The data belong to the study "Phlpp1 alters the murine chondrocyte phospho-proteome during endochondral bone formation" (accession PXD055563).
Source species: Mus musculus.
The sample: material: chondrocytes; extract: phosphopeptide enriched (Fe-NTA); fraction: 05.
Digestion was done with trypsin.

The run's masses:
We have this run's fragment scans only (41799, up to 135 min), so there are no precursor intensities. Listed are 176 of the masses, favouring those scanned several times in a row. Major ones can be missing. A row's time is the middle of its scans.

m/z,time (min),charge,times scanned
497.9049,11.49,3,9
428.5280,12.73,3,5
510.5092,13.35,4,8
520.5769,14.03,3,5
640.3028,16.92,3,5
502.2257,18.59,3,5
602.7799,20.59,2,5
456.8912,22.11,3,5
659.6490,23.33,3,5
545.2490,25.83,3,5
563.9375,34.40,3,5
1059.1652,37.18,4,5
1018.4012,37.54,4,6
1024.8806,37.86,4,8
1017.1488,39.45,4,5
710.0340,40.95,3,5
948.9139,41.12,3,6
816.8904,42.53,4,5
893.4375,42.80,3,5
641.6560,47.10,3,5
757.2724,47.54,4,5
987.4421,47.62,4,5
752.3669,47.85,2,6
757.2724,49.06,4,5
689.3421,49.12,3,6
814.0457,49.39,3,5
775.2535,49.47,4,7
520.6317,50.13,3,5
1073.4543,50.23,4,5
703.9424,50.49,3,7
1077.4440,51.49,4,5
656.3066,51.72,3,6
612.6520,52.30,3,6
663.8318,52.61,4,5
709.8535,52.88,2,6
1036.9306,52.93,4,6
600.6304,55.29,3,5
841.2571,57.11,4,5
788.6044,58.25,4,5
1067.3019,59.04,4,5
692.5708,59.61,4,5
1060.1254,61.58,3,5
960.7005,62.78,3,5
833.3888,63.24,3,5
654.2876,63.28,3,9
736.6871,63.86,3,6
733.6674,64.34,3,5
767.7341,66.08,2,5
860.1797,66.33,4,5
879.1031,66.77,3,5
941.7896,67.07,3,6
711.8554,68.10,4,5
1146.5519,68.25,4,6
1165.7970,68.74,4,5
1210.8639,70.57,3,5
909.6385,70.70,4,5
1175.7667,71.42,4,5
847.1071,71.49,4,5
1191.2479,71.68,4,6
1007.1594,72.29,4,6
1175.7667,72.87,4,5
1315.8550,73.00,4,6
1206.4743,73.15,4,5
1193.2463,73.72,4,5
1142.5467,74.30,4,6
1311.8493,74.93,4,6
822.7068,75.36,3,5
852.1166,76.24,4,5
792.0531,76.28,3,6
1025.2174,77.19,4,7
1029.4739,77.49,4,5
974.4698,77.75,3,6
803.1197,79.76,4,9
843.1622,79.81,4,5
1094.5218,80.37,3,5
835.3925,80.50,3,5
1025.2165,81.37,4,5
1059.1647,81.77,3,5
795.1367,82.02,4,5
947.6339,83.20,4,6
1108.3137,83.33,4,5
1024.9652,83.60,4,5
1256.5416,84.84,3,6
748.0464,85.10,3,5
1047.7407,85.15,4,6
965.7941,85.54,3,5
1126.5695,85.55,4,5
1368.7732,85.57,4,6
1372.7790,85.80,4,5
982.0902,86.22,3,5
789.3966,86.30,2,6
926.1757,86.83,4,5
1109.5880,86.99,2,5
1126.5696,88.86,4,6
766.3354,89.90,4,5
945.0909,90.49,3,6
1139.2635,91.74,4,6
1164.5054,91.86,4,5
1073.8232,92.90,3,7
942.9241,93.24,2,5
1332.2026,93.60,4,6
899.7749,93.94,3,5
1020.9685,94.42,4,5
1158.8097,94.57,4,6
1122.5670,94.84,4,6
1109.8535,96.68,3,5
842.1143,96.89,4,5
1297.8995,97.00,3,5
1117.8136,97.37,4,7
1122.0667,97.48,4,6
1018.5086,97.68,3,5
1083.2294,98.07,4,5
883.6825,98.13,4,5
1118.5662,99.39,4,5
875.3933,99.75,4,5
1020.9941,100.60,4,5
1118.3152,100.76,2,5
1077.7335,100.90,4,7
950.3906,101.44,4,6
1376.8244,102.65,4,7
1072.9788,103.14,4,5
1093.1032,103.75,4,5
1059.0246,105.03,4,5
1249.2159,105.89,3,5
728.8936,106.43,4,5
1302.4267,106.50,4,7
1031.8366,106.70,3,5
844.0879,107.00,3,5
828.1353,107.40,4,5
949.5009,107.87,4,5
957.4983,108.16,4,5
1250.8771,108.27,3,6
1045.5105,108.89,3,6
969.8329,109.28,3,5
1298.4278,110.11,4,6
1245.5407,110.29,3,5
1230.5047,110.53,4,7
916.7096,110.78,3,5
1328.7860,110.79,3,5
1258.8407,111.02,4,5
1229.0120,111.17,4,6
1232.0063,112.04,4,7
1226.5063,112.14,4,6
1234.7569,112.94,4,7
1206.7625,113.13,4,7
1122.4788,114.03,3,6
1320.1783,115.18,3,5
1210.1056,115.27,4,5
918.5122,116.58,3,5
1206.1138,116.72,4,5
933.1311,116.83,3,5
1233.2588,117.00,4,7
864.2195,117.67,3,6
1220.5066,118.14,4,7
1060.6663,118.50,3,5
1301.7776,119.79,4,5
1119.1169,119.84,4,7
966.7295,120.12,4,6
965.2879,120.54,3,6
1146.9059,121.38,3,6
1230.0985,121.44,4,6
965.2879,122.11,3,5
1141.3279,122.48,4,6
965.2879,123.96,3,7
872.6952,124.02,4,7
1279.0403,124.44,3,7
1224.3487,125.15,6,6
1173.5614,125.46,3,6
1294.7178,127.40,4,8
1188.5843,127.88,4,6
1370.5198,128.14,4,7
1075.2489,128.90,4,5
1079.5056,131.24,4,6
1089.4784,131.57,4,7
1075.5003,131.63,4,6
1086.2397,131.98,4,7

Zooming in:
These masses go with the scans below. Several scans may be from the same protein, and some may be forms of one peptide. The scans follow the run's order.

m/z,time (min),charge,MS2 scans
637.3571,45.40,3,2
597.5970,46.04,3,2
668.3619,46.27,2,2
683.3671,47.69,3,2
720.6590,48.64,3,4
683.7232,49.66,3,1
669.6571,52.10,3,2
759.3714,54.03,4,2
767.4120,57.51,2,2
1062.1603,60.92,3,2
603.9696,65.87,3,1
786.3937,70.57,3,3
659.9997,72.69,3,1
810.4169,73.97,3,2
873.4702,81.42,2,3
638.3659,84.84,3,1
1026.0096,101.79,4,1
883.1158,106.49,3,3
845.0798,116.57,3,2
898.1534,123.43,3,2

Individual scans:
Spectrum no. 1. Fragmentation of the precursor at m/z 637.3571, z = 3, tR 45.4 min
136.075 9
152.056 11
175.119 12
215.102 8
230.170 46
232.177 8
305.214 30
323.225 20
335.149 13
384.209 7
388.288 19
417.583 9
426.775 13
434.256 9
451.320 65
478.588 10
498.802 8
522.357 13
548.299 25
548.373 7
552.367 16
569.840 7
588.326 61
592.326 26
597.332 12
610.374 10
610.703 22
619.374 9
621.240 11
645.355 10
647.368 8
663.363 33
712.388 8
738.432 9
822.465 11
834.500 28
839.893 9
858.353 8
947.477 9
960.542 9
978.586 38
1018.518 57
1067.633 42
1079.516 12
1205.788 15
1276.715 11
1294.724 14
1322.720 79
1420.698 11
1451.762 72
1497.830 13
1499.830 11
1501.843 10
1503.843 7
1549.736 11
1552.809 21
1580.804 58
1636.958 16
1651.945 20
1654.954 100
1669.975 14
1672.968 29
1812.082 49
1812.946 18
Proposed sequence: (+304.21)-K(+304.21)DGS(+79.97)PSQAK(+304.21)
Confidence: 80%
Not ruled out: (+304.21)-K(+304.21)DGSPS(+79.97)QAK(+304.21), 10%
The fragments leave the site open.
Protein: Ribosome-binding protein 1 (Rrbp1, Q99PL5)
Annotated peaks (best match): 305.214: whole tag, 426.775: b2^2, 451.320: y1, 522.357: y2, 834.500: y5, 960.542: y7-98, 978.586: b4-98

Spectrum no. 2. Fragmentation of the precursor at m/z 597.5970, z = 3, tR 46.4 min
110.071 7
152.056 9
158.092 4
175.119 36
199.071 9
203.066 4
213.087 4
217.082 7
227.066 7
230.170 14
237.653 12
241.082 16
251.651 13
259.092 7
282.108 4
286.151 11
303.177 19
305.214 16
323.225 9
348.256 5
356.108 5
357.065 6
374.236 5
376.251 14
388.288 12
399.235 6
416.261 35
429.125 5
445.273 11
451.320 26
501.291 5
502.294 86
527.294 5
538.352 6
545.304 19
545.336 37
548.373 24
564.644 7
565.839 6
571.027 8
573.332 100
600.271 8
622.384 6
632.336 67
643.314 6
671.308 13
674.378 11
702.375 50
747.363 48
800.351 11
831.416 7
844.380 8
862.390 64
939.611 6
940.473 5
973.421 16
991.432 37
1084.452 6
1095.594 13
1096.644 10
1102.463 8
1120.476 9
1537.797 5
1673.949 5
Proposed sequence: (+304.21)-AS(+79.97)GAEEDDSELQR
Confidence: 99%
Not ruled out: n/a
Protein: Nuclear cap-binding protein subunit 3 (Ncbp3, Q8BZR9)
Annotated peaks: 158.092: y1-17, 175.119: y1, 199.071: int. SE-18, 203.066: int. DS, 217.082: int. SE, 241.082: int. EE-18, 259.092: int. EE, 286.151: y2-17, 303.177: y2, 305.214: whole tag, 348.256: a1, 376.251: b1, 399.235: y3-17, 416.261: y3, 445.273: b2-98, 502.294: b3-98, 527.294: y4-18, 545.304: y4, 573.332: b4-98, 600.271: b3, 632.336: y5, 643.314: a4, 671.308: b4, 702.375: b5-98, 747.363: y6, 800.351: b5, 831.416: b6-98, 844.380: y7-18, 862.390: y7, 973.421: y8-18, 991.432: y8, 1102.463: y9-18, 1120.476: y9

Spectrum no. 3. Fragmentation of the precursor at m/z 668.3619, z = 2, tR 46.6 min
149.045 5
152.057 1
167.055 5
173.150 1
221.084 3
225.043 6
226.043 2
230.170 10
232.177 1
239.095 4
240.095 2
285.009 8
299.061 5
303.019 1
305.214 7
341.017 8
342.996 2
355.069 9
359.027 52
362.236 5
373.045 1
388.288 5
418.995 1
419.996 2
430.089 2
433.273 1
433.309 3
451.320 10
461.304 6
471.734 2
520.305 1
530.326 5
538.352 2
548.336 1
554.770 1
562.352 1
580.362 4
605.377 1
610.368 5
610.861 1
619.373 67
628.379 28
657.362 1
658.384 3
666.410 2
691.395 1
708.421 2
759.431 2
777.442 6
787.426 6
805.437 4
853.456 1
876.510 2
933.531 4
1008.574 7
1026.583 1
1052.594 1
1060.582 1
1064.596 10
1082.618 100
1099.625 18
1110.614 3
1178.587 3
Proposed sequence: (+304.21)-GALDS(+79.97)GK(+304.21)
Confidence: 90%
Not ruled out: n/a
Protein: BCL-6 corepressor-like protein 1 (Bcorl1, A2AQH4)
Annotated peaks: 305.214: whole tag, 362.236: b1, 433.273: b2, 433.309: y1-18, 451.320: y1, 619.373: precursor-98^2, 787.426: b6-98, 876.510: y6-98

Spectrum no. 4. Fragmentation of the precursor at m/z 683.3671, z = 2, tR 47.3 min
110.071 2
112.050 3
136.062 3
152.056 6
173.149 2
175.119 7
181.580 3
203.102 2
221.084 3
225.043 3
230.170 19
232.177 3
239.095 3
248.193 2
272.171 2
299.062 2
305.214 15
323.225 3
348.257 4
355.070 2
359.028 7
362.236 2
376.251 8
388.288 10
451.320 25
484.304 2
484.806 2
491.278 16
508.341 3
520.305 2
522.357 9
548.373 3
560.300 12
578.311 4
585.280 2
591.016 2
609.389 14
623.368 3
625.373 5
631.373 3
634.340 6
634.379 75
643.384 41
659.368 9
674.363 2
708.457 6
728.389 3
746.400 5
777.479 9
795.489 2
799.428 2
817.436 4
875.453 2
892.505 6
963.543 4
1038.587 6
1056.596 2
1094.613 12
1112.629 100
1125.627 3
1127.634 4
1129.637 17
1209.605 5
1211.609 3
Proposed sequence: (+304.21)-ADS(+79.97)VSAK(+304.21)
Confidence: 99%
Not ruled out: n/a
Protein: Treacle protein (Tcof1, O08784)
Annotated peaks: 305.214: whole tag, 348.257: a1, 376.251: b1, 451.320: y1, 491.278: b2, 522.357: y2, 560.300: b3-98, 609.389: y3, 634.379: precursor-98^2, 659.368: b4-98, 674.363: precursor-18^2, 708.457: y4, 746.400: b5-98, 777.479: y5-98, 817.436: b6-98, 875.453: y5, 892.505: y6-98

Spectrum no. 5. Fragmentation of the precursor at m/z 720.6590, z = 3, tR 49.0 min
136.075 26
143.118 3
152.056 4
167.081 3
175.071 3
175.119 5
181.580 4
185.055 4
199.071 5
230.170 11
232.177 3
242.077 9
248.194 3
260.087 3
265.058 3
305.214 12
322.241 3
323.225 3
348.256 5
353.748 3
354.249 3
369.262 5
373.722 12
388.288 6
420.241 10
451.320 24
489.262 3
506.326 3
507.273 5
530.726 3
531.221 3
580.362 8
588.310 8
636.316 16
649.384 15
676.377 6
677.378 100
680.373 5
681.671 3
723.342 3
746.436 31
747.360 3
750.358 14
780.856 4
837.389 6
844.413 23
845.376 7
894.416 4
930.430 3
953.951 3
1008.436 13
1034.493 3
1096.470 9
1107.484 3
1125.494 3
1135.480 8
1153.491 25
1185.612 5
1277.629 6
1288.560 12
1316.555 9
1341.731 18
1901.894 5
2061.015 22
Proposed sequence: (+304.21)-DSENSGDSGYPS(+79.97)EK(+304.21)
Confidence: 99%
Not ruled out: n/a
Protein: Eukaryotic elongation factor 2 kinase (Eef2k, O08796)
Annotated peaks: 136.075: immonium Y, 242.077: int. SGD-18, 260.087: int. SGD, 265.058: int. PS(+79.97), 305.214: whole tag, 373.722: y4-98^2, 420.241: b1, 451.320: y1, 489.262: b2-18, 507.273: b2, 580.362: y2, 636.316: b3, 649.384: y3-98, 746.436: y4-98, 747.360: y3, 750.358: b4, 837.389: b5, 844.413: y4, 894.416: b6, 1096.470: b8, 1125.494: a9, 1135.480: b9-18, 1153.491: b9, 1288.560: a10, 1316.555: b10

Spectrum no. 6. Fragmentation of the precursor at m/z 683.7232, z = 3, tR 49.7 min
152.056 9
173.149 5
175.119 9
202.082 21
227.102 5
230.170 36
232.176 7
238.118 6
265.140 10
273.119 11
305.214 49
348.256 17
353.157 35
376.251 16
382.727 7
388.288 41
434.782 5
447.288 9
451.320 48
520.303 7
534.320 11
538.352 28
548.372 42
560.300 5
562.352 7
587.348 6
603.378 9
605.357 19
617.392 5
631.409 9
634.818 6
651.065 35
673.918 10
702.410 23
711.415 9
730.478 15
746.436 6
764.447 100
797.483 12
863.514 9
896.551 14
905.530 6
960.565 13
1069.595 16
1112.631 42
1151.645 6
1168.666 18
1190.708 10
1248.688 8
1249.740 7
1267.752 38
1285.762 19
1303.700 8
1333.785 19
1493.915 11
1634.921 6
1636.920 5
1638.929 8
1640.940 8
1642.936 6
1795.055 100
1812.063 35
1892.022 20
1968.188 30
Proposed sequence: (+304.21)-AASAPAK(+304.21)ES(+79.97)PK(+304.21)
Confidence: 99%
Not ruled out: n/a
Protein: Treacle protein (Tcof1, O08784)
Annotated peaks: 305.214: whole tag, 348.256: a1, 376.251: b1, 447.288: b2, 451.320: y1, 534.320: b3, 548.372: y2, 587.348: b4-18, 603.378: b7^2, 605.357: b4, 617.392: y3-98, 651.065: precursor-98^3, 673.918: y7-98^2, 702.410: b5, 746.436: y4-98

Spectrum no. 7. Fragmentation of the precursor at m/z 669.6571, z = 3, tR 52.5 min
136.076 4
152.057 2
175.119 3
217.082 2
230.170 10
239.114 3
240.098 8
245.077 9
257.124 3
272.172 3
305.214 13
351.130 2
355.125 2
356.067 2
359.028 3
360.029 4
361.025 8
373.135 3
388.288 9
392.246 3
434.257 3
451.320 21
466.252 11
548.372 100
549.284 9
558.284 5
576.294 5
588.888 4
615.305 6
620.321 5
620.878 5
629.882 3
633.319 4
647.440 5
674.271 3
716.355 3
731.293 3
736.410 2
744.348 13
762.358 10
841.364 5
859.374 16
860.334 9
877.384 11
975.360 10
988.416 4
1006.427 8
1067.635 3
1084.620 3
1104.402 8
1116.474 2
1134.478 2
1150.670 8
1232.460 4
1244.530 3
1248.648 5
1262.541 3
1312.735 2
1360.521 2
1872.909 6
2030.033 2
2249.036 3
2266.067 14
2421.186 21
Proposed sequence: (+304.21)-SS(+79.97)DGEDEQQVPK(+304.21)
Confidence: 95%
Not ruled out: n/a
Protein: Nuclear factor interleukin-3-regulated protein (Nfil3, O08750)
Annotated peaks: 217.082: int. ED-28, 245.077: int. ED, 257.124: int. QQ, 305.214: whole tag, 355.125: int. DEQ-18, 373.135: int. DEQ, 392.246: b1, 451.320: y1, 548.372: y2, 576.294: b3-98, 633.319: b4-98, 647.440: y3, 674.271: b3, 716.355: y10-17^2, 731.293: b4, 762.358: b5-98, 860.334: b5, 877.384: b6-98, 975.360: b6, 1006.427: b7-98, 1104.402: b7, 1134.478: b8-98, 1232.460: b8, 1262.541: b9-98, 1360.521: b9

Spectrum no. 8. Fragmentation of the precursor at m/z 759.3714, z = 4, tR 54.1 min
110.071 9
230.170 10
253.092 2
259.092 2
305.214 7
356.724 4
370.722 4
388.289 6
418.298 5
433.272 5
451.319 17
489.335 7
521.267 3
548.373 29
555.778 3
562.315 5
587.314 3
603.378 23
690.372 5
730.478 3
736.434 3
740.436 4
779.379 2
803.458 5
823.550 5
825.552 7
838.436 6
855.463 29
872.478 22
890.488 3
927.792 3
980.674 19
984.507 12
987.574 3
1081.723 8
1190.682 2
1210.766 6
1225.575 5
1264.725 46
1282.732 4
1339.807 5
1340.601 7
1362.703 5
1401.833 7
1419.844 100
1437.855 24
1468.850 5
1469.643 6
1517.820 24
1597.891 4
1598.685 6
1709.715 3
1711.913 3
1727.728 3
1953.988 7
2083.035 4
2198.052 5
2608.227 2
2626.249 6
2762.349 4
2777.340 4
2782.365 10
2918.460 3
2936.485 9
Proposed sequence: unidentified

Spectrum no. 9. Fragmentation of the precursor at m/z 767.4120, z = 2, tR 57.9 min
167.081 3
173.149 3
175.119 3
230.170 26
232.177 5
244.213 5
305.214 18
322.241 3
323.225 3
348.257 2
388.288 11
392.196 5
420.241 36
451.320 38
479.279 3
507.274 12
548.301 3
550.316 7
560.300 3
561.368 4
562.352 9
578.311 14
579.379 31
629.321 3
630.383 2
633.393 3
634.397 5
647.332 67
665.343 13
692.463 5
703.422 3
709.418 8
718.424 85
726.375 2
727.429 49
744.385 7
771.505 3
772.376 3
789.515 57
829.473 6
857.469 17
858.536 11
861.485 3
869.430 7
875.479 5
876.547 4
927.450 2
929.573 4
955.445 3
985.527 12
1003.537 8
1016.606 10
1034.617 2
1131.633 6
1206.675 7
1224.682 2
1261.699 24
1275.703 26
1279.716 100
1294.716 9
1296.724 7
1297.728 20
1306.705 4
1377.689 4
Proposed sequence: (+304.21)-DSAS(+79.97)PIQK(+304.21)
Confidence: 99%
Not ruled out: n/a
Protein: Treacle protein (Tcof1, O08784)
Annotated peaks: 305.214: whole tag, 420.241: b1, 451.320: y1, 479.279: a2, 507.274: b2, 550.316: a3, 560.300: b3-18, 561.368: y2-18, 562.352: y2-17, 578.311: b3, 579.379: y2, 647.332: b4-98, 692.463: y3, 718.424: precursor-98^2, 744.385: b5-98, 771.505: y4-18, 789.515: y4, 857.469: b6-98, 858.536: y5-98, 927.450: a6, 929.573: y6-98, 955.445: b6, 985.527: b7-98, 1016.606: y7-98

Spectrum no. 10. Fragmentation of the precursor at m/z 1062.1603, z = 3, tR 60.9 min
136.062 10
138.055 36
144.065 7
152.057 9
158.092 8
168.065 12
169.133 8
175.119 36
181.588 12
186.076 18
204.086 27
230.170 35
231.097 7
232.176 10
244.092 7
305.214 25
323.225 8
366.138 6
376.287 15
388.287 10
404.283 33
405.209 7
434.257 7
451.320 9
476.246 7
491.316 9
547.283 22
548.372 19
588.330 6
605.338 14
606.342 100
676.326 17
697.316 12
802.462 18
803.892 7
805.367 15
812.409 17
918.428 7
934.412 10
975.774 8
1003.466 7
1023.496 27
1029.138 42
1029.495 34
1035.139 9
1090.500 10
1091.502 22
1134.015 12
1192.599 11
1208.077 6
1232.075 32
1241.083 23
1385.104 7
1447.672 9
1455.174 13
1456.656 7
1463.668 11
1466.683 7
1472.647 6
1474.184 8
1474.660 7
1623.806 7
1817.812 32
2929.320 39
Proposed sequence: (+304.21)-VSDPVSSSES(+79.97)SDQEK(+304.21)EEEAATER
Confidence: 35%
Not ruled out: (+304.21)-VSDPVSSSESS(+79.97)DQEK(+304.21)EEEAATER, 35%; (+304.21)-VSDPVS(+79.97)SSESSDQEK(+304.21)EEEAATER, 10%; (+304.21)-VSDPVSS(+79.97)SESSDQEK(+304.21)EEEAATER, 10%
The fragments leave the site open.
Protein: Treacle protein (Tcof1, O08784)
Annotated peaks (best match): 158.092: y1-17, 175.119: y1, 305.214: whole tag, 376.287: a1, 404.283: b1, 405.209: y3, 476.246: y4, 491.316: b2, 547.283: y5, 588.330: b3-18, 606.342: b3, 676.326: y6, 802.462: b5, 803.892: y11-17^2, 805.367: y7, 812.409: y11^2, 934.412: y8, 1029.495: precursor-98^3, 1192.599: b9, 1241.083: y20-98^2, 1463.668: b12-98, 1623.806: y11

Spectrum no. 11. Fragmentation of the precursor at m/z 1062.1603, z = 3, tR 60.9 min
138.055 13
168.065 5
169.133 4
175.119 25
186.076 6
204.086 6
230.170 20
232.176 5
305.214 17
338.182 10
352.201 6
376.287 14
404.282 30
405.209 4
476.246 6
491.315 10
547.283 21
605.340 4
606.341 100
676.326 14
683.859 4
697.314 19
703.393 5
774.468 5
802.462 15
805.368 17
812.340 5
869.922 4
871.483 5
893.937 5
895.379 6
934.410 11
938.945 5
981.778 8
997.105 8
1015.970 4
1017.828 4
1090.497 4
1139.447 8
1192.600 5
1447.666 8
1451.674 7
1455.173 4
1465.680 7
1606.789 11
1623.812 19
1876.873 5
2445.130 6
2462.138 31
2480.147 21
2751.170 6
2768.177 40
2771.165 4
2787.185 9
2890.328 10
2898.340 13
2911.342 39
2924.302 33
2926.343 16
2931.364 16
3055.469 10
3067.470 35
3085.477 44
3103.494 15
Proposed sequence: (+304.21)-VSDPVSSSESS(+79.97)DQEK(+304.21)EEEAATER
Confidence: 45%
Not ruled out: (+304.21)-VSDPVSSSES(+79.97)SDQEK(+304.21)EEEAATER, 35%; (+304.21)-VSDPVS(+79.97)SSESSDQEK(+304.21)EEEAATER, 10%; (+304.21)-VSDPVSS(+79.97)SESSDQEK(+304.21)EEEAATER, 5%
The fragments leave the site open.
Protein: Treacle protein (Tcof1, O08784)
Annotated peaks (best match): 175.119: y1, 305.214: whole tag, 376.287: a1, 404.282: b1, 405.209: y3, 476.246: y4, 491.315: b2, 547.283: y5, 606.341: b3, 676.326: y6, 683.859: y9^2, 703.393: b4, 774.468: a5, 802.462: b5, 805.368: y7, 869.922: y12^2, 871.483: b6-18, 934.410: y8, 1192.600: b9, 1606.789: y11-17, 1623.812: y11

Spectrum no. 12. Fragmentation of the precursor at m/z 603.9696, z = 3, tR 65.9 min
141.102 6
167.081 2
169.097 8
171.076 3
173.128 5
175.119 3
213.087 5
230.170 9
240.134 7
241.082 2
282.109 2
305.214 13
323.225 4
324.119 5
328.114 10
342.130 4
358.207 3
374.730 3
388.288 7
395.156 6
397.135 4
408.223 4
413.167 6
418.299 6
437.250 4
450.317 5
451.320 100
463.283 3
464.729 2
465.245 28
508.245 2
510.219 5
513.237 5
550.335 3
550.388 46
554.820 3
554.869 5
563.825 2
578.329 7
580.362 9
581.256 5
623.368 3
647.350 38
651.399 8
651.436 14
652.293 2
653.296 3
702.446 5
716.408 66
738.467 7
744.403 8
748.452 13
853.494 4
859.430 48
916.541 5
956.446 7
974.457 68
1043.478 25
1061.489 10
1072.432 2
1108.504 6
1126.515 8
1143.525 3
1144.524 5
Proposed sequence: (+304.21)-C(+57.02)LS(+79.97)PDDSTVK(+304.21)
Confidence: 99%
Not ruled out: n/a
Protein: Microtubule-associated protein 1A (Map1a, Q9QYR6)
Annotated peaks: 213.087: int. PD, 305.214: whole tag, 328.114: int. PDD, 437.250: a1, 451.320: y1, 465.245: b1, 550.335: a2, 550.388: y2, 578.329: b2, 647.350: b3-98, 651.436: y3, 738.467: y4, 744.403: b4-98, 853.494: y5, 859.430: b5-98, 974.457: b6-98, 1061.489: b7-98, 1072.432: b6

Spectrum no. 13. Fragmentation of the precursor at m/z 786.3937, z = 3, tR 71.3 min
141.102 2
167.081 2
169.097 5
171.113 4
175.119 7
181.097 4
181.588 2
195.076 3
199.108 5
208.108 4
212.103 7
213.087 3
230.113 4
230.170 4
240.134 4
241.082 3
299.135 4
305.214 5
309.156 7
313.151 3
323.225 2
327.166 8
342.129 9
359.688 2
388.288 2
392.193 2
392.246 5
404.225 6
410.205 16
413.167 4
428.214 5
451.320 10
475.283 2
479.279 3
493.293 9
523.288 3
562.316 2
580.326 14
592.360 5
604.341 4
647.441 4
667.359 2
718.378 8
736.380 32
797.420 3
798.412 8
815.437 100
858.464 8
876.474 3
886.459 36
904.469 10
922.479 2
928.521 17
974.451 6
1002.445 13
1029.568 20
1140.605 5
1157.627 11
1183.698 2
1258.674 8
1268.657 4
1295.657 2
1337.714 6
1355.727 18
Proposed sequence: (+304.21)-STSSS(+79.97)PAPTQTLPNSITQR
Confidence: 95%
Not ruled out: n/a
Protein: Treacle protein (Tcof1, O08784)
Annotated peaks: 141.102: int. PA-28, 169.097: int. PA, 171.113: int. PT-28, 175.119: y1, 181.097: int. PT-18, 199.108: int. PT, 212.103: int. PN, 230.113: int. TQ, 299.135: int. PNS, 305.214: whole tag, 309.156: int. PTQ-18, 327.166: int. PTQ, 392.246: b1, 404.225: y3, 428.214: int. PTQT, 475.283: b2-18, 493.293: b2, 562.316: b3-18, 580.326: b3, 604.341: y5, 667.359: b4, 718.378: y6, 736.380: b5-98, 797.420: y7-18, 798.412: y7-17, 815.437: y7, 904.469: b7-98, 928.521: y8, 974.451: a7, 1002.445: b7, 1029.568: y9, 1140.605: y10-17, 1157.627: y10, 1258.674: y11, 1337.714: y12-18, 1355.727: y12

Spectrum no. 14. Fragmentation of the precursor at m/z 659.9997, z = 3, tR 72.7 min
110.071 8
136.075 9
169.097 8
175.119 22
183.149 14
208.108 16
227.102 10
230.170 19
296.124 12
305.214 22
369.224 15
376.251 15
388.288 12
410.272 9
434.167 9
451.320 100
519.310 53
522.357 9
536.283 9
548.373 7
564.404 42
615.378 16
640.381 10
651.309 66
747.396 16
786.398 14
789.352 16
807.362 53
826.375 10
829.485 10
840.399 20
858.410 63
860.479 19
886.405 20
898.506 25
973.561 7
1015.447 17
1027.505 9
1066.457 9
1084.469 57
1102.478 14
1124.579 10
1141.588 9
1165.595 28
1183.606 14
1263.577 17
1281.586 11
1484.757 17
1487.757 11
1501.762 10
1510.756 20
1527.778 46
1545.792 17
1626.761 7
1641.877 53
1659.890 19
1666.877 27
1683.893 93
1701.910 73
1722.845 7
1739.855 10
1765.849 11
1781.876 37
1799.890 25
Proposed sequence: (+304.21)-AC(+57.02)DSS(+79.97)PESVPLK(+304.21)
Confidence: 75%
Not ruled out: (+304.21)-AC(+57.02)DS(+79.97)SPESVPLK(+304.21), 20%
The fragments leave the site open.
Protein: Leucine-rich repeats and immunoglobulin-like domains protein 1 (Lrig1, P70193)
Annotated peaks (best match): 305.214: whole tag, 376.251: b1, 451.320: y1, 536.283: b2, 564.404: y2, 651.309: b3, 807.362: b5-98

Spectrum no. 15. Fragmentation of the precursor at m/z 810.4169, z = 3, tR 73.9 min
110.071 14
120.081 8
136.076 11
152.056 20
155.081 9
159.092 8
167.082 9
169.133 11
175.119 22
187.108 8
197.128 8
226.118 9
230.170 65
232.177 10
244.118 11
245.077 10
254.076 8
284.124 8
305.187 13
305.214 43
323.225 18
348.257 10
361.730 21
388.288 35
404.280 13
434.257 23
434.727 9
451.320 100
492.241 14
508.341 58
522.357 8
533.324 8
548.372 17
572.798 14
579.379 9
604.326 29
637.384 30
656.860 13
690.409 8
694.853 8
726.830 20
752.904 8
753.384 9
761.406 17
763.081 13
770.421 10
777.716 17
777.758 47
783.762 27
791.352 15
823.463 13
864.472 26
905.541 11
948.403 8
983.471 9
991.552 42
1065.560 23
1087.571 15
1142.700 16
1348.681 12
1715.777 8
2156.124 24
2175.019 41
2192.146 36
Proposed sequence: (+304.21)-ETS(+79.97)PTRGEPVPAWEGK(+304.21)
Confidence: 85%
Not ruled out: (+304.21)-ET(+79.97)SPTRGEPVPAWEGK(+304.21), 10%
The fragments leave the site open.
Protein: Microtubule-associated protein 1A (Map1a, Q9QYR6)
Annotated peaks (best match): 159.092: immonium W, 284.124: int. GEP, 305.214: whole tag, 434.257: b1, 451.320: y1, 508.341: y2, 572.798: b8-98^2, 604.326: b3-98, 637.384: y3, 777.758: precursor-98^3, 823.463: y4, 864.472: y13^2, 991.552: y6

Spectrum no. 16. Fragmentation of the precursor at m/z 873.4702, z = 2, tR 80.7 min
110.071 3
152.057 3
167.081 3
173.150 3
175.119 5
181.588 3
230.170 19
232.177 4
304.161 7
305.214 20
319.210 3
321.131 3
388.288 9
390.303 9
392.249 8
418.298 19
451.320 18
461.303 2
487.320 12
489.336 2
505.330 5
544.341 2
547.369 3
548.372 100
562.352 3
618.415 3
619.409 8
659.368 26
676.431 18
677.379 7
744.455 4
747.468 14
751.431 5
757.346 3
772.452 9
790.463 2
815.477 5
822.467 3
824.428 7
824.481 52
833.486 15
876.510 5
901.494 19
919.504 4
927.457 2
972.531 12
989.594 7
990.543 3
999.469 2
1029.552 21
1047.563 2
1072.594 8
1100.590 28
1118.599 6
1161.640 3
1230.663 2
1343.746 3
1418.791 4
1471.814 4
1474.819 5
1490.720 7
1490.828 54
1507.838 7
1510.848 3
Proposed sequence: (+304.21)-LS(+79.97)GDLEAGAPK(+304.21)
Confidence: 99%
Not ruled out: n/a
Protein: Treacle protein (Tcof1, O08784)
Annotated peaks: 305.214: whole tag, 390.303: a1, 418.298: b1, 451.320: y1, 487.320: b2-98, 544.341: b3-98, 548.372: y2, 619.409: y3, 659.368: b4-98, 676.431: y4, 747.468: y5, 757.346: b4, 772.452: b5-98, 824.481: precursor-98^2, 876.510: y6, 901.494: b6-98, 972.531: b7-98, 989.594: y7, 999.469: b6, 1029.552: b8-98, 1100.590: b9-98, 1161.640: y9, 1230.663: y10-98

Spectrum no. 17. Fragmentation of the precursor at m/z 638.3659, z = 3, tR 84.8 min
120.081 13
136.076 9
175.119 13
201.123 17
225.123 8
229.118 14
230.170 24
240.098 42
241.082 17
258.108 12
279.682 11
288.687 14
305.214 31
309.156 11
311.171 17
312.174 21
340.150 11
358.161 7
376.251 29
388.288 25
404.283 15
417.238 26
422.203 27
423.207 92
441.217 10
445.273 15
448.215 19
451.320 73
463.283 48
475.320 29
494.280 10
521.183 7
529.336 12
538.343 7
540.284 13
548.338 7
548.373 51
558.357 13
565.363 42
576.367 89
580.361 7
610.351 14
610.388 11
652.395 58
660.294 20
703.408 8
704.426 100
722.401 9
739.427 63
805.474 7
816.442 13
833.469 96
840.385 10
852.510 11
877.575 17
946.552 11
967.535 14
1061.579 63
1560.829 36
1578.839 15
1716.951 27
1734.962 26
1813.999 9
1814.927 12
Proposed sequence: (+304.21)-ASLQELDLSSNK(+304.21)
Confidence: 99%
Not ruled out: n/a
Protein: Ribonuclease inhibitor (Rnh1, Q91VI7)
Annotated peaks: 201.123: int. SL, 229.118: int. LD, 240.098: int. QE-18, 258.108: int. QE, 305.214: whole tag, 340.150: int. ELD-18, 358.161: int. ELD, 376.251: b1, 445.273: b2-18, 451.320: y1, 463.283: b2, 548.338: y2-17, 548.373: a3, 558.357: b3-18, 565.363: y2, 576.367: b3, 652.395: y3, 704.426: b4, 722.401: y4-17, 739.427: y4, 805.474: a5, 816.442: b5-17, 833.469: b5, 852.510: y5, 946.552: b6, 967.535: y6, 1061.579: b7

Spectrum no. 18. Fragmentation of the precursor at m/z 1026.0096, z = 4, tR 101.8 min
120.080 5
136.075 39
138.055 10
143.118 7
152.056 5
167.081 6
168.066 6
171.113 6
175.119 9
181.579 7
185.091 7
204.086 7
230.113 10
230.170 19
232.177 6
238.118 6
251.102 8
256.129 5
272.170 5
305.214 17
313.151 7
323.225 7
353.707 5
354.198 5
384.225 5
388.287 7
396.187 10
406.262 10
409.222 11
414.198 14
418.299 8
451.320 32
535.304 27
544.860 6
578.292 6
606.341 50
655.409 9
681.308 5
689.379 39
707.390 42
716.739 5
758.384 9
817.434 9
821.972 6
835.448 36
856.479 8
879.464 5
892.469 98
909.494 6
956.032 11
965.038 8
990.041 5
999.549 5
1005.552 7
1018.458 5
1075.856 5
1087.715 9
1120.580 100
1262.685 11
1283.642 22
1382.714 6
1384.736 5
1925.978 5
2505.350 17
Proposed sequence: (+304.21)-TEATQGLDYVPSAGTIS(+79.97)PTSS(+79.97)LEEDK(+304.21)GFK(+304.21)
Confidence: 35%
Not ruled out: (+304.21)-TEATQGLDYVPSAGTISPTS(+79.97)S(+79.97)LEEDK(+304.21)GFK(+304.21), 10%; (+304.21)-TEATQGLDYVPS(+79.97)AGTIS(+79.97)PTSSLEEDK(+304.21)GFK(+304.21), 10%; (+304.21)-TEATQGLDYVPS(+79.97)AGTISPTSS(+79.97)LEEDK(+304.21)GFK(+304.21), 10%
The fragments leave the site open.
Protein: Microtubule-associated protein 1A (Map1a, Q9QYR6), if the peptide is right
Annotated peaks (best match): 120.080: immonium F, 136.075: immonium Y, 143.118: int. GL-28, 167.081: int. PS-18, 171.113: int. GL, 185.091: int. PS, 230.113: int. TQ, 238.118: int. PSA-18, 256.129: int. PSA, 305.214: whole tag, 313.151: int. PSAG, 406.262: b1, 414.198: int. QGLD, 451.320: y1, 535.304: b2, 606.341: b3, 655.409: y3, 689.379: b4-18, 707.390: b4, 817.434: b5-18, 821.972: y9-98^2, 835.448: b5, 892.469: b6, 1005.552: b7, 1087.715: y4, 1120.580: b8, 1283.642: b9, 1382.714: b10

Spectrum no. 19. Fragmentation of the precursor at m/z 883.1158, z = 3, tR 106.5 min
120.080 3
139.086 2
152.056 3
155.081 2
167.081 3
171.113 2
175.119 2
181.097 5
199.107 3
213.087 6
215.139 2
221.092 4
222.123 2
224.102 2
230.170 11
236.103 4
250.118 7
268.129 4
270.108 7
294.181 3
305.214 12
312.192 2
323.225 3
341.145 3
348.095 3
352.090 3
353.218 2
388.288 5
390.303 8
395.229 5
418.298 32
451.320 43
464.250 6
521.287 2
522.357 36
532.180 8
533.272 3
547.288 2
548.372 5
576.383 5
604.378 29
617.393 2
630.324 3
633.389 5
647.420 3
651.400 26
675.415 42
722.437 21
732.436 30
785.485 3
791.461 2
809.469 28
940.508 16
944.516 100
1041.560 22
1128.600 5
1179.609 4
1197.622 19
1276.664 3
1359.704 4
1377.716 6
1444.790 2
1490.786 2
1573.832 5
Proposed sequence: (+304.21)-LWAGPDPSS(+79.97)PTLTMSAEAK(+304.21)
Confidence: 90%
Not ruled out: (+304.21)-LWAGPDPSSPT(+79.97)LTMSAEAK(+304.21), 5%
The fragments leave the site open.
Protein: Zinc finger protein 462 (Znf462, B1AWL2)
Annotated peaks (best match): 155.081: int. GP, 171.113: int. PT-28, 181.097: int. PT-18, 199.107: int. PT, 213.087: int. PD, 215.139: int. TL, 270.108: int. GPD, 294.181: int. PTL-18, 305.214: whole tag, 312.192: int. PTL, 341.145: int. AGPD, 352.090: int. PSS(+79.97), 390.303: a1, 418.298: b1, 451.320: y1, 521.287: y7^2, 522.357: y2, 576.383: a2, 604.378: b2, 633.389: y3-18, 647.420: a3, 651.400: y3, 675.415: b3, 722.437: y4, 732.436: b4, 791.461: y5-18, 809.469: y5, 940.508: y6, 944.516: b6, 1041.560: b7, 1128.600: b8, 1197.622: b9-98

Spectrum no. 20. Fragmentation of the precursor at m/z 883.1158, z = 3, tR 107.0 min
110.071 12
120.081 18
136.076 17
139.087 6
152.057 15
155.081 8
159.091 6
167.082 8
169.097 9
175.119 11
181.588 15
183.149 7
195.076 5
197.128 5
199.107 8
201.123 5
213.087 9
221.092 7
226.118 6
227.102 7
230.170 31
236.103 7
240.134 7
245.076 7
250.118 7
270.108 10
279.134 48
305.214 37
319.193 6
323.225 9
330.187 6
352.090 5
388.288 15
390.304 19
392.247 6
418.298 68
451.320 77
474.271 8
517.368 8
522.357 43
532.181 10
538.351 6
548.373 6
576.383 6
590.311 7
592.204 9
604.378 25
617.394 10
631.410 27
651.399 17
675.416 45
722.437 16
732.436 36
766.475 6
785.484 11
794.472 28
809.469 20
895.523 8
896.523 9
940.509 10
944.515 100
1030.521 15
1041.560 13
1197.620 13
Same precursor as scan 19. Recurring here: that scan's b6, b7, y1, y2, y3, y4, y5 and y6.
Proposed sequence: (+304.21)-LWAGPDPSS(+79.97)PTLTMSAEAK(+304.21)
Confidence: 70%
Not ruled out: (+304.21)-LWAGPDPS(+79.97)SPTLTMSAEAK(+304.21), 20%; (+304.21)-LWAGPDPSSPT(+79.97)LTMSAEAK(+304.21), 5%
The fragments leave the site open.
Protein: Zinc finger protein 462 (Znf462, B1AWL2)
Annotated peaks (best match): 155.081: int. GP, 159.091: immonium W, 199.107: int. PT, 213.087: int. PD, 226.118: int. AGP, 270.108: int. GPD, 305.214: whole tag, 352.090: int. PSS(+79.97), 390.304: a1, 418.298: b1, 451.320: y1, 522.357: y2, 576.383: a2, 604.378: b2, 651.399: y3, 675.416: b3, 722.437: y4, 732.436: b4, 809.469: y5, 940.509: y6, 944.515: b6, 1041.560: b7, 1197.620: b9-98

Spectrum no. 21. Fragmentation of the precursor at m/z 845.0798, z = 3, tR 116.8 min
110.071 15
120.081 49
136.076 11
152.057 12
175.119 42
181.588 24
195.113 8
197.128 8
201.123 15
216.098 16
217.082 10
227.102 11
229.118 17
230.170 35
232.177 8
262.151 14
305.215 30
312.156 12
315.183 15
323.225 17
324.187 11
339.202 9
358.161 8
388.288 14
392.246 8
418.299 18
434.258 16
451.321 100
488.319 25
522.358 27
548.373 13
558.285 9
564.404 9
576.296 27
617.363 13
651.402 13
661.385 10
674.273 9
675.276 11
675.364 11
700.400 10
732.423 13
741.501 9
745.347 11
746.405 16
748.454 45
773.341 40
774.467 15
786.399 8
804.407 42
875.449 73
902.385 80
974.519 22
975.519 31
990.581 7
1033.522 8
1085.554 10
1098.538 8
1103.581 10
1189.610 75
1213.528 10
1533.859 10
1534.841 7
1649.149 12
Proposed sequence: (+304.21)-SS(+79.97)DVELDTLSQVEEESLLR
Confidence: 98%
Not ruled out: n/a
Protein: Nuclear cap-binding protein subunit 3 (Ncbp3, Q8BZR9)
Annotated peaks: 175.119: y1, 305.215: whole tag, 358.161: int. ELD, 392.246: b1, 488.319: y4, 576.296: b3-98, 617.363: y5, 674.273: b3, 675.364: b4-98, 745.347: a4, 746.405: y6, 773.341: b4, 804.407: b5-98, 875.449: y7, 902.385: b5, 974.519: y8, 1085.554: y9-17, 1189.610: y10, 1213.528: b8-18

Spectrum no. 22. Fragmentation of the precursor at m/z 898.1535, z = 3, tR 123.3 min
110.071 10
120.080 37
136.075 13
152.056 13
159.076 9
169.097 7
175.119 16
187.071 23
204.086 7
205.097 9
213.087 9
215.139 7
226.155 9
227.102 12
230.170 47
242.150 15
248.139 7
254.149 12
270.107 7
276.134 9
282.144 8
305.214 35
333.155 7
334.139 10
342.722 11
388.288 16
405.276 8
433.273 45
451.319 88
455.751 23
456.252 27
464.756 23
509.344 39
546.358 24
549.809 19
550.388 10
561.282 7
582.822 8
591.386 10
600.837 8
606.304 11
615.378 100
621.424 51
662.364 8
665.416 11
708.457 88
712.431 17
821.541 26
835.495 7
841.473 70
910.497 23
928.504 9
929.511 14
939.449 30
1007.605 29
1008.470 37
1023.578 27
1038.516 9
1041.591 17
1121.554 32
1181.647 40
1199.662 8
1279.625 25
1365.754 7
Proposed sequence: (+304.21)-QLS(+79.97)PESLGTLQFGELSLGK(+304.21)
Confidence: 99%
Not ruled out: n/a
Protein: Microtubule-associated protein 1A (Map1a, Q9QYR6)
Annotated peaks: 120.080: immonium F, 159.076: int. GT, 187.071: int. GE, 205.097: int. FG, 215.139: int. TL, 227.102: int. PE, 242.150: int. LQ, 248.139: int. QF-28, 276.134: int. QF, 305.214: whole tag, 333.155: int. QFG, 334.139: int. FGE, 405.276: a1, 433.273: b1, 451.319: y1, 546.358: b2, 615.378: b3-98, 621.424: y3, 708.457: y4, 712.431: b4-98, 821.541: y5, 841.473: b5-98, 928.504: b6-98, 939.449: b5, 1007.605: y7, 1008.470: b6-18, 1041.591: b7-98, 1121.554: b7-18, 1199.662: b9-98, 1279.625: b9-18

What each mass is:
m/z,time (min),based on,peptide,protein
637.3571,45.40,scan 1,(+304.21)-K(+304.21)DGS(+79.97)PSQAK(+304.21) (site uncertain),Rrbp1
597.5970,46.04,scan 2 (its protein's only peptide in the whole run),(+304.21)-AS(+79.97)GAEEDDSELQR,Ncbp3 (rests on one peptide)
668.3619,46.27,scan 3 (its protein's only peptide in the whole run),(+304.21)-GALDS(+79.97)GK(+304.21),Bcorl1 (rests on one peptide)
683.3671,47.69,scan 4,(+304.21)-ADS(+79.97)VSAK(+304.21),Tcof1
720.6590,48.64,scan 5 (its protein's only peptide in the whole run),(+304.21)-DSENSGDSGYPS(+79.97)EK(+304.21),Eef2k (rests on one peptide)
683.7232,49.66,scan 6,(+304.21)-AASAPAK(+304.21)ES(+79.97)PK(+304.21),Tcof1
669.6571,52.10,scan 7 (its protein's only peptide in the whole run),(+304.21)-SS(+79.97)DGEDEQQVPK(+304.21),Nfil3 (rests on one peptide)
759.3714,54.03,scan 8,no label,-
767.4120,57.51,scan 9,(+304.21)-DSAS(+79.97)PIQK(+304.21),Tcof1
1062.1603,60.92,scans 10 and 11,(+304.21)-VSDPVSSSESS(+79.97)DQEK(+304.21)EEEAATER (site uncertain),Tcof1
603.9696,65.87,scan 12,(+304.21)-C(+57.02)LS(+79.97)PDDSTVK(+304.21),Map1a
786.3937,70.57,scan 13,(+304.21)-STSSS(+79.97)PAPTQTLPNSITQR,Tcof1
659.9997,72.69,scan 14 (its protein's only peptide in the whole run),(+304.21)-AC(+57.02)DSS(+79.97)PESVPLK(+304.21) (site uncertain),Lrig1 (rests on one peptide)
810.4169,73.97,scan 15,(+304.21)-ETS(+79.97)PTRGEPVPAWEGK(+304.21) (site uncertain),Map1a
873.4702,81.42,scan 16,(+304.21)-LS(+79.97)GDLEAGAPK(+304.21),Tcof1
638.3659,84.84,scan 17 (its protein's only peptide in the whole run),(+304.21)-ASLQELDLSSNK(+304.21),Rnh1 (rests on one peptide)
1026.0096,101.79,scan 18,(+304.21)-TEATQGLDYVPSAGTIS(+79.97)PTSS(+79.97)LEEDK(+304.21)GFK(+304.21) (only a guess),"Map1a, if the peptide is right"
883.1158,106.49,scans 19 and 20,(+304.21)-LWAGPDPSS(+79.97)PTLTMSAEAK(+304.21) (site uncertain),Znf462
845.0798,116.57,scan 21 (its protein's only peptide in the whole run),(+304.21)-SS(+79.97)DVELDTLSQVEEESLLR,Ncbp3 (rests on one peptide)
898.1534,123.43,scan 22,(+304.21)-QLS(+79.97)PESLGTLQFGELSLGK(+304.21),Map1a

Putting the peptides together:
- Scans 2 and 21: 2 peptides of Nuclear cap-binding protein subunit 3 (Ncbp3, Q8BZR9). These scans cover residues 225-243 and 562-574 of its 615 residues.
- Scans 4, 6, 9, 10, 11, 13 and 16: 6 peptides of Treacle protein (Tcof1, O08784). These scans cover residues 78-100, 307-313, 786-796, 1124-1142, 1190-1200 and 1300-1307 of its 1320 residues.
- Scans 12, 15 and 22: 3 peptides of Microtubule-associated protein 1A (Map1a, Q9QYR6). These scans cover residues 979-988, 1203-1221 and 1632-1647 of its 2776 residues. Scan 18 may belong here too.